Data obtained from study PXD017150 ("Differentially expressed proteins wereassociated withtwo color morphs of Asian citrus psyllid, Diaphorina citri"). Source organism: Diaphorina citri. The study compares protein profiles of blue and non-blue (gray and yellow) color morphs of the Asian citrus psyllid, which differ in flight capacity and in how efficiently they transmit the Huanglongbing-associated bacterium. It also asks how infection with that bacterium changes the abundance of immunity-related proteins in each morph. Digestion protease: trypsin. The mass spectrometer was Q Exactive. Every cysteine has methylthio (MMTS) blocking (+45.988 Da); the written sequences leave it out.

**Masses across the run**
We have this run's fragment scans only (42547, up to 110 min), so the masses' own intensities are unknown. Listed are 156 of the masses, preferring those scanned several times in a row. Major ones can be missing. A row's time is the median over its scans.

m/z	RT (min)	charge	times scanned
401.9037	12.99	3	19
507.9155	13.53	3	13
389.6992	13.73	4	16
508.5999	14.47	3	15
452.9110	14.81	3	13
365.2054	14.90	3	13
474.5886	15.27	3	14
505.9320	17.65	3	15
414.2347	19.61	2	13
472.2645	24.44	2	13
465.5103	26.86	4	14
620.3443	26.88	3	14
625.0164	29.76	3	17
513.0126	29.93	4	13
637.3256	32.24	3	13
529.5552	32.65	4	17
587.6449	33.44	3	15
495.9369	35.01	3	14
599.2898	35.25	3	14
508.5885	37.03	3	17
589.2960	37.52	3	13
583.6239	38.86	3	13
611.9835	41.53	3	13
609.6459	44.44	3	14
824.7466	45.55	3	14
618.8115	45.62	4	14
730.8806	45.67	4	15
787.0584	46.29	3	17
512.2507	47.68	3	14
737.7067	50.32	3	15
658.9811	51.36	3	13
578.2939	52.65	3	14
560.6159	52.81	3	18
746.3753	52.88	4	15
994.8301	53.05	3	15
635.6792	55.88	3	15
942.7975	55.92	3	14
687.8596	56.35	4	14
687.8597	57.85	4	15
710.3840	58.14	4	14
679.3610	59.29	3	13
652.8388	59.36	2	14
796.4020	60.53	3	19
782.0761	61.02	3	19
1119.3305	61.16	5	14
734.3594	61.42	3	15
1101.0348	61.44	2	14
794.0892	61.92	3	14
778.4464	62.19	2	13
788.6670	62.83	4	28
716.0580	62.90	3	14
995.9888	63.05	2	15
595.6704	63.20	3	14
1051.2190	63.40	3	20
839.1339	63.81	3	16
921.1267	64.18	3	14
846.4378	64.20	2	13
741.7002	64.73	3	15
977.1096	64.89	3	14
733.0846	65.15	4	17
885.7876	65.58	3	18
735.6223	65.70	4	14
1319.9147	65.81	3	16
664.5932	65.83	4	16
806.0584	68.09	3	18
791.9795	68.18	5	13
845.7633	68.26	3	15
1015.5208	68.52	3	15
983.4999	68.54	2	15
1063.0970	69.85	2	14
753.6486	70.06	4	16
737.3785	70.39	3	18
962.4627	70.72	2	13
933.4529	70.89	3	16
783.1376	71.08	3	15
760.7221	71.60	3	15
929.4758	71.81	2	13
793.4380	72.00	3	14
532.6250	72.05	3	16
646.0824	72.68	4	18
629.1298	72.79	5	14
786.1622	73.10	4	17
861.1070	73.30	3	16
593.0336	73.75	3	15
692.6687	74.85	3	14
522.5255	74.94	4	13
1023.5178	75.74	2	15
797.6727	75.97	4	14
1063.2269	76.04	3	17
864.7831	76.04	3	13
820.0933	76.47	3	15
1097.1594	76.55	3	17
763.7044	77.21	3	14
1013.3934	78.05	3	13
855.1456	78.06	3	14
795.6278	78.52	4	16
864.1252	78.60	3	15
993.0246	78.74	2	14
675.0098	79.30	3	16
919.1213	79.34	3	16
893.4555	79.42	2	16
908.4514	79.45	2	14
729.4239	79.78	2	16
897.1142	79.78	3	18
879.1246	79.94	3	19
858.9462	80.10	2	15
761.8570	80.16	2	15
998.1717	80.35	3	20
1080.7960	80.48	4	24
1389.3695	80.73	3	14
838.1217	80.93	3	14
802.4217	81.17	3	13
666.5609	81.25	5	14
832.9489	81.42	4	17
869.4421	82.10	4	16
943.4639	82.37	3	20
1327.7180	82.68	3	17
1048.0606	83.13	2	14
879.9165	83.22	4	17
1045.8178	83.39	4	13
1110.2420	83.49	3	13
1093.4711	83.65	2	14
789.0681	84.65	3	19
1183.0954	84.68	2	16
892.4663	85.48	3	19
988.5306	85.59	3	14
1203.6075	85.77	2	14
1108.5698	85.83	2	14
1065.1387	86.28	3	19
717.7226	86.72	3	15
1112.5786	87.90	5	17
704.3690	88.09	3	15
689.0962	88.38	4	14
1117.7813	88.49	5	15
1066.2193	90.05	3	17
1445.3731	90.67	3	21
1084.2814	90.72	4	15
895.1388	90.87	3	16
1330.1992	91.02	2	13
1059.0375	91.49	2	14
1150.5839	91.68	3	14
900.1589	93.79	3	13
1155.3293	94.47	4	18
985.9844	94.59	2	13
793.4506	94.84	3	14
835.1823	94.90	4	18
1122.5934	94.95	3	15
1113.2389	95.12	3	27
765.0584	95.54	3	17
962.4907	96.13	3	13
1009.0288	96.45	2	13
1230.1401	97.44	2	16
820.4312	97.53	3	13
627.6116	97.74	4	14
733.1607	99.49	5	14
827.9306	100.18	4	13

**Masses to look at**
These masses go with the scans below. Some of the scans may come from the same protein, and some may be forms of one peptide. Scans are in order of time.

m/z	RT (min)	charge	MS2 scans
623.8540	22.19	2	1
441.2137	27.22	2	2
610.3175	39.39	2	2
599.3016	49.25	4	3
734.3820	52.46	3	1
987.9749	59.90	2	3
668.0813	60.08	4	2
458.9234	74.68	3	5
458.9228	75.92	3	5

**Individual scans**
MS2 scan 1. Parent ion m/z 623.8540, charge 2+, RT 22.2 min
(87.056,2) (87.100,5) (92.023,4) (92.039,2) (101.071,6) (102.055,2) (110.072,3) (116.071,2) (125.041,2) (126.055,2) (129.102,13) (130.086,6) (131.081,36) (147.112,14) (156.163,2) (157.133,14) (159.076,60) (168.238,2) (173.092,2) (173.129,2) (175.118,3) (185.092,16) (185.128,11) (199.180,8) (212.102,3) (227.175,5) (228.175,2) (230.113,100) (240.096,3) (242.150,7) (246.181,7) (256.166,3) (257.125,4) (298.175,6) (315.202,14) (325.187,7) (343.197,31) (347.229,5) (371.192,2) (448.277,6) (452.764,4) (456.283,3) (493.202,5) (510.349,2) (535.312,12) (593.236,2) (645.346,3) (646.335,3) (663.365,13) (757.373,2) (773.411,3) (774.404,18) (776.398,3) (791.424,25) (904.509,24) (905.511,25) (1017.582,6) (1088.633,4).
Suggested sequence: SAALIQQSTTVK - 0.99
From: Large ribosomal subunit protein uL6 (LOC108251839, A0A1S4EP01)
Identified fragments:
| m/z | ion |
|---|---|
| 101.07 | imm Q |
| 129.10 | y1-H2O |
| 130.09 | y1-NH3 |
| 131.08 | a2 |
| 147.11 | y1 |
| 157.13 | internal AL-CO |
| 159.08 | b2 |
| 185.13 | internal AL |
| 199.18 | internal LI-CO |
| 212.10 | b3-H2O |
| 227.18 | internal LI |
| 230.11 | b3 |
| 242.15 | internal IQ |
| 246.18 | y2 |
| 256.17 | internal AAL |
| 257.13 | internal QQ |
| 315.20 | a4 |
| 325.19 | b4-H2O |
| 343.20 | b4 |
| 347.23 | y3 |
| 448.28 | y4 |
| 452.76 | y8 2+ |
| 456.28 | b5 |
| 535.31 | y5 |
| 646.34 | y6-NH3 |
| 663.37 | y6 |
| 773.41 | y7-H2O |
| 774.40 | y7-NH3 |
| 791.42 | y7 |
| 904.51 | y8 |
| 905.51 | y8 isotope |
| 1017.58 | y9 |
| 1088.63 | y10 |

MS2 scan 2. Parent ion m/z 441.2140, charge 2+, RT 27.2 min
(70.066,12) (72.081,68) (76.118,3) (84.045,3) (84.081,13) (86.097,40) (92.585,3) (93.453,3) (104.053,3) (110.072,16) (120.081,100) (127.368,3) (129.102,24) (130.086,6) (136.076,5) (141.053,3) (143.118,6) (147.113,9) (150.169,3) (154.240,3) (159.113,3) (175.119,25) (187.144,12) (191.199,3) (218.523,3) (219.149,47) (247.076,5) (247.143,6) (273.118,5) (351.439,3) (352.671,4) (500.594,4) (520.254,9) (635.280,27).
Suggested sequence: FVDMVDR - 0.80
From: NADH-ubiquinone oxidoreductase subunit 8 (LOC103508771, A0A1S4EB99), if the peptide is right
Identified fragments:
| m/z | ion |
|---|---|
| 72.08 | imm V |
| 104.05 | imm M |
| 120.08 | imm F |
| 175.12 | y1 |
| 219.15 | a2 |
| 247.08 | internal DM |
| 247.14 | b2 |
| 273.12 | y2-NH3 |
| 520.25 | y4 |
| 635.28 | y5 |

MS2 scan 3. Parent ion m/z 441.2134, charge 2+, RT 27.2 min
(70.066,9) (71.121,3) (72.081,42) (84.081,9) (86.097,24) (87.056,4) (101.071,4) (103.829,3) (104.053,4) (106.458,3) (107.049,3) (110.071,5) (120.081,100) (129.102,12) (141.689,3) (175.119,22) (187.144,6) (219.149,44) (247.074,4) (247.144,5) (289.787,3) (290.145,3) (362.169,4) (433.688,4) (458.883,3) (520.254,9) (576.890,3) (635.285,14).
Suggested sequence: FVDMVDR - 0.95
From: NADH-ubiquinone oxidoreductase subunit 8 (LOC103508771, A0A1S4EB99)
Identified fragments:
| m/z | ion |
|---|---|
| 72.08 | imm V |
| 104.05 | imm M |
| 120.08 | imm F |
| 175.12 | y1 |
| 219.15 | a2 |
| 247.07 | internal DM |
| 247.14 | b2 |
| 290.15 | y2 |
| 362.17 | b3 |
| 520.25 | y4 |
| 635.29 | y5 |

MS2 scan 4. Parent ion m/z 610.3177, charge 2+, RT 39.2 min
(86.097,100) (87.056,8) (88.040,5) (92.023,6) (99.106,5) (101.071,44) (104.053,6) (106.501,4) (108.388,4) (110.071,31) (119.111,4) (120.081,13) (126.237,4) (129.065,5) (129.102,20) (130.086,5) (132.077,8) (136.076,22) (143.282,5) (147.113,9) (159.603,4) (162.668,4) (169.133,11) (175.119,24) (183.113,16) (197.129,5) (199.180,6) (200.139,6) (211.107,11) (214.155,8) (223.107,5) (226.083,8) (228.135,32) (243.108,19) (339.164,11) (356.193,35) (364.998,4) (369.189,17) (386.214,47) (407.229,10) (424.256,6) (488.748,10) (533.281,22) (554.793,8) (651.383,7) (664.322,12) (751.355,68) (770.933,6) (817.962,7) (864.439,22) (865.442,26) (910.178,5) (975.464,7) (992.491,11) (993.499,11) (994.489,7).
Suggested sequence: LNQISMFPNR - 0.99
From: Cytochrome c oxidase subunit 2 (cox2, A0A343K7D7)
Identified fragments:
| m/z | ion |
|---|---|
| 86.10 | imm L/I |
| 87.06 | imm N |
| 101.07 | imm Q |
| 104.05 | imm M |
| 120.08 | imm F |
| 175.12 | y1 |
| 200.14 | a2 |
| 211.11 | b2-NH3 |
| 228.14 | b2 |
| 243.11 | internal NQ |
| 339.16 | b3-NH3 |
| 356.19 | b3 |
| 369.19 | y3-NH3 |
| 386.21 | y3 |
| 533.28 | y4 |
| 664.32 | y5 |
| 751.36 | y6 |
| 864.44 | y7 |
| 975.46 | y8-NH3 |
| 992.49 | y8 |
| 993.50 | y8 isotope |

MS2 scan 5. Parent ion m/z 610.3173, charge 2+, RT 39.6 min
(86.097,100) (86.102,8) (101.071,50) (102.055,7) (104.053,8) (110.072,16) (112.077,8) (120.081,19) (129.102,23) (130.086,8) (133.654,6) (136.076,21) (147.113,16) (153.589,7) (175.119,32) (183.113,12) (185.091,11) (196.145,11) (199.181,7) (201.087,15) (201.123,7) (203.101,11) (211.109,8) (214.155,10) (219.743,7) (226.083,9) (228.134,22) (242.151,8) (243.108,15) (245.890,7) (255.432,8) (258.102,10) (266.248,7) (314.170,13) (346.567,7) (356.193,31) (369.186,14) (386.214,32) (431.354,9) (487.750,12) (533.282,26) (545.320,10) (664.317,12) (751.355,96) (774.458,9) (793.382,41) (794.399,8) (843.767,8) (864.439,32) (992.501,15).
The same precursor as scan 4 and at about the same time. The peaks in common include that scan's b3, y1, y3, y4, y5, y6, y7 and y8.
Suggested sequence: LNQISMFPNR - 0.99
From: Cytochrome c oxidase subunit 2 (cox2, A0A343K7D7)
Identified fragments:
| m/z | ion |
|---|---|
| 86.10 | imm L/I |
| 101.07 | imm Q |
| 104.05 | imm M |
| 120.08 | imm F |
| 175.12 | y1 |
| 183.11 | internal IS-H2O |
| 201.12 | internal IS |
| 211.11 | b2-NH3 |
| 214.16 | internal QI-CO |
| 228.13 | b2 |
| 242.15 | internal QI |
| 243.11 | internal NQ |
| 356.19 | b3 |
| 369.19 | y3-NH3 |
| 386.21 | y3 |
| 487.75 | y8-H2O 2+ |
| 533.28 | y4 |
| 664.32 | y5 |
| 751.36 | y6 |
| 864.44 | y7 |
| 992.50 | y8 |

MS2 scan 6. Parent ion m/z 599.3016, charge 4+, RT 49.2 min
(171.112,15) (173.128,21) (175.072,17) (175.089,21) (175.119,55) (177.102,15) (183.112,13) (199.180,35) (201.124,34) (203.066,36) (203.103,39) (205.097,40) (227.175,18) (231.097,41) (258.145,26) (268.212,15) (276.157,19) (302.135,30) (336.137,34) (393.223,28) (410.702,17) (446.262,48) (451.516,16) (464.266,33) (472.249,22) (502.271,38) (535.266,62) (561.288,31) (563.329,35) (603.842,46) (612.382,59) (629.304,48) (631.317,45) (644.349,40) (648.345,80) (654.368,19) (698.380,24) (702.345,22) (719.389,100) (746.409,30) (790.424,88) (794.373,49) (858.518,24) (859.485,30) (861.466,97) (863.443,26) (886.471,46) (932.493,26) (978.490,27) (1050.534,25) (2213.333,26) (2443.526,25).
Suggested sequence: not identified

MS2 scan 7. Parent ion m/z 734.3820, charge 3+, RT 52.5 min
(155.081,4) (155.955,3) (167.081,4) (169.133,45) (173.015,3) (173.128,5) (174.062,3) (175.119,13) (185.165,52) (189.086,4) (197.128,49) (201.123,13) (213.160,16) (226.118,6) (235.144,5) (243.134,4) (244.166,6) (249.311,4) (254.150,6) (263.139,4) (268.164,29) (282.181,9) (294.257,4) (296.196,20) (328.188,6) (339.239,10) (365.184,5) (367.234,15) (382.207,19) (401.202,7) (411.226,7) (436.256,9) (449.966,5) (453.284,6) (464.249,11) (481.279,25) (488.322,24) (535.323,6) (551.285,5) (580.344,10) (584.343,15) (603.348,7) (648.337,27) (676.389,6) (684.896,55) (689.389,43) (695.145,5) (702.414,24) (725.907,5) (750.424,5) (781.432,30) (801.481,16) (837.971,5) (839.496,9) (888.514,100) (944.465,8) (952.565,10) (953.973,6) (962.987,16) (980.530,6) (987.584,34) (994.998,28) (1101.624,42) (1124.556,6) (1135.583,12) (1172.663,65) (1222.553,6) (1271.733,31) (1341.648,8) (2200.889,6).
Suggested sequence: LVTSSNDVLHSWTIPSM[Oxidation]GIK - 0.85
From: Cytochrome c oxidase subunit 2 (cox2, A0A343K7D7)
Identified fragments:
| m/z | ion |
|---|---|
| 185.17 | a2 |
| 213.16 | b2 |
| 296.20 | b3-H2O |
| 464.25 | y4 |
| 551.29 | y5 |
| 584.34 | y6-CH4SO |
| 648.34 | y6 |
| 944.47 | y17 2+ |
| 962.99 | y18-CH4SO 2+ |
| 995.00 | y18 2+ |
| 1135.58 | y10 |
Apparently also in the isolation window: VPVANVSVVDLTVR (2+, m/z 734.43): y1 175.12, b2 197.13, b4 367.23, b5 481.28, b6 580.34, y5 603.35, y6 702.41, y7 801.48, y8 888.51, y9 987.58, y10 1101.62, y11 1172.66, y12 1271.73

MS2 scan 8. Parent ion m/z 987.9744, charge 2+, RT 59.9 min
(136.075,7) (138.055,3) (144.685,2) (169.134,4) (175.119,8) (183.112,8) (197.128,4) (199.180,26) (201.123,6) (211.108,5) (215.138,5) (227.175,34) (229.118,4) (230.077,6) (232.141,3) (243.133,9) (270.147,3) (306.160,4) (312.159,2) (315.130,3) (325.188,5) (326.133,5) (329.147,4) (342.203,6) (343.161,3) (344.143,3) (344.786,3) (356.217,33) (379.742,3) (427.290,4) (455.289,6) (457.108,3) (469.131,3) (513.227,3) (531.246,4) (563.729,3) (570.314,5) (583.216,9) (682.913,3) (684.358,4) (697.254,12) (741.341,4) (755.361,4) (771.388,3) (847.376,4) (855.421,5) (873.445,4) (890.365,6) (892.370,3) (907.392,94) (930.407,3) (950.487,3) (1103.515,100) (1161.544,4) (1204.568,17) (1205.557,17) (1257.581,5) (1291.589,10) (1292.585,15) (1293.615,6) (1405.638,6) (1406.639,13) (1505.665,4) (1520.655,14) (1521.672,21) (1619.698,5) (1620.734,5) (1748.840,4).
Suggested sequence: LLEVDNSTPVPLNCQMR - 0.99
From: Cytochrome c oxidase subunit 2 (cox2, A0A343K7D7)
Identified fragments:
| m/z | ion |
|---|---|
| 169.13 | internal PV-CO |
| 175.12 | y1 |
| 197.13 | internal PV |
| 199.18 | a2 |
| 201.12 | internal EV-CO |
| 211.11 | internal EV-H2O |
| 215.14 | internal LE-CO |
| 227.18 | b2 |
| 229.12 | internal EV |
| 230.08 | internal DN |
| 243.13 | internal LE |
| 306.16 | y2 |
| 325.19 | internal PLN |
| 326.13 | internal EVD-H2O |
| 329.15 | internal VDN |
| 342.20 | internal LEV |
| 344.14 | internal EVD |
| 356.22 | b3 |
| 427.29 | a4 |
| 455.29 | b4 |
| 570.31 | b5 |
| 583.22 | y4 |
| 684.36 | b6 |
| 697.25 | y5 |
| 771.39 | b7 |
| 855.42 | b8-NH3 |
| 890.37 | y7-NH3 |
| 907.39 | y7 |
| 1103.52 | y9 |
| 1204.57 | y10 |
| 1291.59 | y11 |
| 1292.59 | y11 isotope |
| 1405.64 | y12 |
| 1520.66 | y13 |

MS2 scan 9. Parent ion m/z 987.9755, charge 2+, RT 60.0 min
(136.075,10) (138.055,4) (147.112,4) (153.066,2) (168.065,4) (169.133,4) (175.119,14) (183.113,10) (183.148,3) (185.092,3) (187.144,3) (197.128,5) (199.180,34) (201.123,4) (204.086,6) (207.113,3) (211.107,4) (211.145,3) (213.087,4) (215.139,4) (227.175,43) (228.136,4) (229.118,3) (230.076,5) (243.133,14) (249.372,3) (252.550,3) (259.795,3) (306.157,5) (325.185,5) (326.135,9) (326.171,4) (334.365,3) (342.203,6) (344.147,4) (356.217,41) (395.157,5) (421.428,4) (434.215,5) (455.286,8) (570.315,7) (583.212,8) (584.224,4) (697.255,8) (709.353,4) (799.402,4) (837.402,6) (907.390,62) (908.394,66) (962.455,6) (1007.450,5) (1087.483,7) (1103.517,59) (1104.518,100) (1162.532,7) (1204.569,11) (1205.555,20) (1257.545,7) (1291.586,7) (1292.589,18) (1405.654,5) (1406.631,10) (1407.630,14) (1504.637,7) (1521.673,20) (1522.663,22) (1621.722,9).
Same precursor as scan 8 and at about the same time. The peaks in common include scan 8's y2, y4, y5, y7, y9, y10, y11 and y12.
Suggested sequence: LLEVDNSTPVPLNCQMR - 0.99
From: Cytochrome c oxidase subunit 2 (cox2, A0A343K7D7)
Identified fragments:
| m/z | ion |
|---|---|
| 175.12 | y1 |
| 199.18 | a2 |
| 227.18 | b2 |
| 306.16 | y2 |
| 325.19 | internal PLN |
| 326.14 | internal EVD-H2O |
| 342.20 | internal LEV |
| 344.15 | internal EVD |
| 356.22 | b3 |
| 434.22 | y3 |
| 455.29 | b4 |
| 570.32 | b5 |
| 583.21 | y4 |
| 697.26 | y5 |
| 907.39 | y7 |
| 908.39 | y7 isotope |
| 1103.52 | y9 |
| 1204.57 | y10 |
| 1291.59 | y11 |
| 1405.65 | y12 |

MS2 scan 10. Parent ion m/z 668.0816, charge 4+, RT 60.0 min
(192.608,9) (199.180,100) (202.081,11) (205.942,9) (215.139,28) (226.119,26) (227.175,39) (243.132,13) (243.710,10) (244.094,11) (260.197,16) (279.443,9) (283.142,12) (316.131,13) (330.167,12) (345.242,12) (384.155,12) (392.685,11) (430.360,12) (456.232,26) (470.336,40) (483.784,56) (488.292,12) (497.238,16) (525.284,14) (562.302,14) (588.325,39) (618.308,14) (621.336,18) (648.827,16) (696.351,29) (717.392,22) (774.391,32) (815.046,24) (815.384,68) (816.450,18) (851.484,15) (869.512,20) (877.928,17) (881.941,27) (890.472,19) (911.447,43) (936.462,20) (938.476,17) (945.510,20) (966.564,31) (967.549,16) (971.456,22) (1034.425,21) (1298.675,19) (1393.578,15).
Suggested sequence: LLSN[Deamidated]GDKWESEIASNIHADHLYR - 0.80; or LLSNGDKWESEIASNIHADHLYR picked at isotope +1 - 0.05
A deamidated peptide is hard to tell from a heavier isotope of the unmodified one.
From: NADH-ubiquinone oxidoreductase subunit 8 (LOC103508771, A0A1S4EB99)
Identified fragments, assuming the first:
| m/z | ion |
|---|---|
| 199.18 | a2 |
| 227.18 | b2 |
| 330.17 | internal SEI |
| 456.23 | y7 2+ |
| 588.33 | y4 |
| 648.83 | y11 2+ |
| 774.39 | y6 |
| 815.05 | y21 3+ |
| 877.93 | y15 2+ |
| 911.45 | y7 |

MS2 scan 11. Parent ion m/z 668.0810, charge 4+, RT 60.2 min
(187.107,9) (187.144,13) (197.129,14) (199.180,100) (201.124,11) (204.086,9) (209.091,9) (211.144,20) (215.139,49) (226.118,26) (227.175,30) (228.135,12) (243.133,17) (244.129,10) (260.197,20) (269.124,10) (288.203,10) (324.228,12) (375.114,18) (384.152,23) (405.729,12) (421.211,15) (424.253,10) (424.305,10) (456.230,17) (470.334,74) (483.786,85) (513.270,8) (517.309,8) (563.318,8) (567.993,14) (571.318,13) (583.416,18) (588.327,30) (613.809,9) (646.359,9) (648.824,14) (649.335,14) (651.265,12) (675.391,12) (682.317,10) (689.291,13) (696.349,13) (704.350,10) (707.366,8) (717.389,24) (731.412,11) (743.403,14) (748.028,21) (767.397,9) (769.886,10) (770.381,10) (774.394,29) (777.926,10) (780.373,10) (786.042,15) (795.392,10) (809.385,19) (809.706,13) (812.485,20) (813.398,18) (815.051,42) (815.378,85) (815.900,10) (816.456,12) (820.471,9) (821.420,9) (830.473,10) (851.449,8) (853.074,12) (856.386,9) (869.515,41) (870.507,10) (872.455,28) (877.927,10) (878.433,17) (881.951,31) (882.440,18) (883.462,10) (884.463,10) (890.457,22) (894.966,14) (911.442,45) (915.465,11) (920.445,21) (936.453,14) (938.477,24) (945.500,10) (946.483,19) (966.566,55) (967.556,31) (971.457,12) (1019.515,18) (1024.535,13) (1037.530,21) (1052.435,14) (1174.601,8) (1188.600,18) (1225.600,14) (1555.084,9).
Suggested sequence: LLSN[Deamidated]GDKWESEIASNIHADHLYR - 0.75
From: NADH-ubiquinone oxidoreductase subunit 8 (LOC103508771, A0A1S4EB99), if the peptide is right
Identified fragments:
| m/z | ion |
|---|---|
| 199.18 | a2 |
| 227.18 | b2 |
| 375.11 | internal SN[Deamidated]GD |
| 456.23 | y7 2+ |
| 588.33 | y4 |
| 648.82 | y11 2+ |
| 696.35 | y12-H2O 2+ |
| 769.89 | y13 2+ |
| 770.38 | y13 2+ isotope |
| 774.39 | y6 |
| 786.04 | y20 3+ |
| 813.40 | y14 2+ |
| 815.05 | y21 3+ |
| 877.93 | y15 2+ |
| 878.43 | y15 2+ isotope |
| 911.44 | y7 |
| 915.47 | b8 |
| 1024.54 | y8 |
| 1225.60 | y10 |

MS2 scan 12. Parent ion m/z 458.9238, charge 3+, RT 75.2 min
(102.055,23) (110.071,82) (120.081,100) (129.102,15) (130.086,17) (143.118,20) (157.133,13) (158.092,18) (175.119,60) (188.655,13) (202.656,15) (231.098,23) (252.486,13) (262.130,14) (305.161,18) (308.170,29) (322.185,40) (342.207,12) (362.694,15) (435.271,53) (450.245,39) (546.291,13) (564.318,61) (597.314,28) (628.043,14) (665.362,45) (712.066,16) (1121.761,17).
Suggested sequence: GIHAAFLTEIFR - 0.99
From: NADH-ubiquinone oxidoreductase subunit 8 (LOC103508771, A0A1S4EB99)
Identified fragments:
| m/z | ion |
|---|---|
| 102.06 | imm E |
| 110.07 | imm H |
| 120.08 | imm F |
| 143.12 | a2 |
| 158.09 | y1-NH3 |
| 175.12 | y1 |
| 231.10 | internal TE |
| 305.16 | y2-NH3 |
| 308.17 | b3 |
| 322.19 | y2 |
| 435.27 | y3 |
| 450.25 | b5 |
| 564.32 | y4 |
| 597.31 | b6 |
| 665.36 | y5 |

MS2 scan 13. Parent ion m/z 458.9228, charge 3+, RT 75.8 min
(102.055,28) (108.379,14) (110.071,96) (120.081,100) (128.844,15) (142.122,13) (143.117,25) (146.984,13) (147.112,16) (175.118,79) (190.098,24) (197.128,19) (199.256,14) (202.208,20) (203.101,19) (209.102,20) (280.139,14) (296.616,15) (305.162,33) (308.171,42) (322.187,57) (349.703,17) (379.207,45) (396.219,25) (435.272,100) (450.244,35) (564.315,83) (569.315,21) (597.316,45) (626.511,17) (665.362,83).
Same precursor as scan 12. Recurring here: scan 12's b3, b5, b6, y1, y2, y3, y4 and y5.
Suggested sequence: GIHAAFLTEIFR - 0.99
From: NADH-ubiquinone oxidoreductase subunit 8 (LOC103508771, A0A1S4EB99)
Identified fragments:
| m/z | ion |
|---|---|
| 102.06 | imm E |
| 110.07 | imm H |
| 120.08 | imm F |
| 143.12 | a2 |
| 175.12 | y1 |
| 209.10 | internal HA |
| 280.14 | internal HAA |
| 305.16 | y2-NH3 |
| 308.17 | b3 |
| 322.19 | y2 |
| 379.21 | b4 |
| 435.27 | y3 |
| 450.24 | b5 |
| 564.32 | y4 |
| 569.32 | a6 |
| 597.32 | b6 |
| 665.36 | y5 |

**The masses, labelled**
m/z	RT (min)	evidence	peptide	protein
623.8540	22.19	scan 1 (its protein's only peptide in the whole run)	SAALIQQSTTVK	Large ribosomal subunit protein uL6 (A0A1S4EP01) (rests on one peptide)
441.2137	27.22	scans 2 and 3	FVDMVDR	NADH-ubiquinone oxidoreductase subunit 8 (A0A1S4EB99)
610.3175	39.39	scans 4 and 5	LNQISMFPNR	cox2
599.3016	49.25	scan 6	not assigned	-
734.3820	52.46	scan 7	LVTSSNDVLHSWTIPSM[Oxidation]GIK	cox2
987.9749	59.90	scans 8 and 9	LLEVDNSTPVPLNCQMR	cox2
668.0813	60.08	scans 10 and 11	LLSN[Deamidated]GDKWESEIASNIHADHLYR (uncertain)	NADH-ubiquinone oxidoreductase subunit 8 (A0A1S4EB99)
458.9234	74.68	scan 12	GIHAAFLTEIFR	NADH-ubiquinone oxidoreductase subunit 8 (A0A1S4EB99)
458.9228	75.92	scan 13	GIHAAFLTEIFR	NADH-ubiquinone oxidoreductase subunit 8 (A0A1S4EB99)

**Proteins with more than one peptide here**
- Scans 3, 10, 12 and 13: 3 peptides of NADH-ubiquinone oxidoreductase subunit 8 (LOC103508771, A0A1S4EB99). These scans cover residues 85-103 and 225-247 of its 247 residues. Scans 2 and 11 may belong here too.
- Scans 4, 5, 7, 8 and 9: 3 peptides of Cytochrome c oxidase subunit 2 (cox2, A0A343K7D7). These scans cover residues 129-165 and 173-182 of its 221 residues.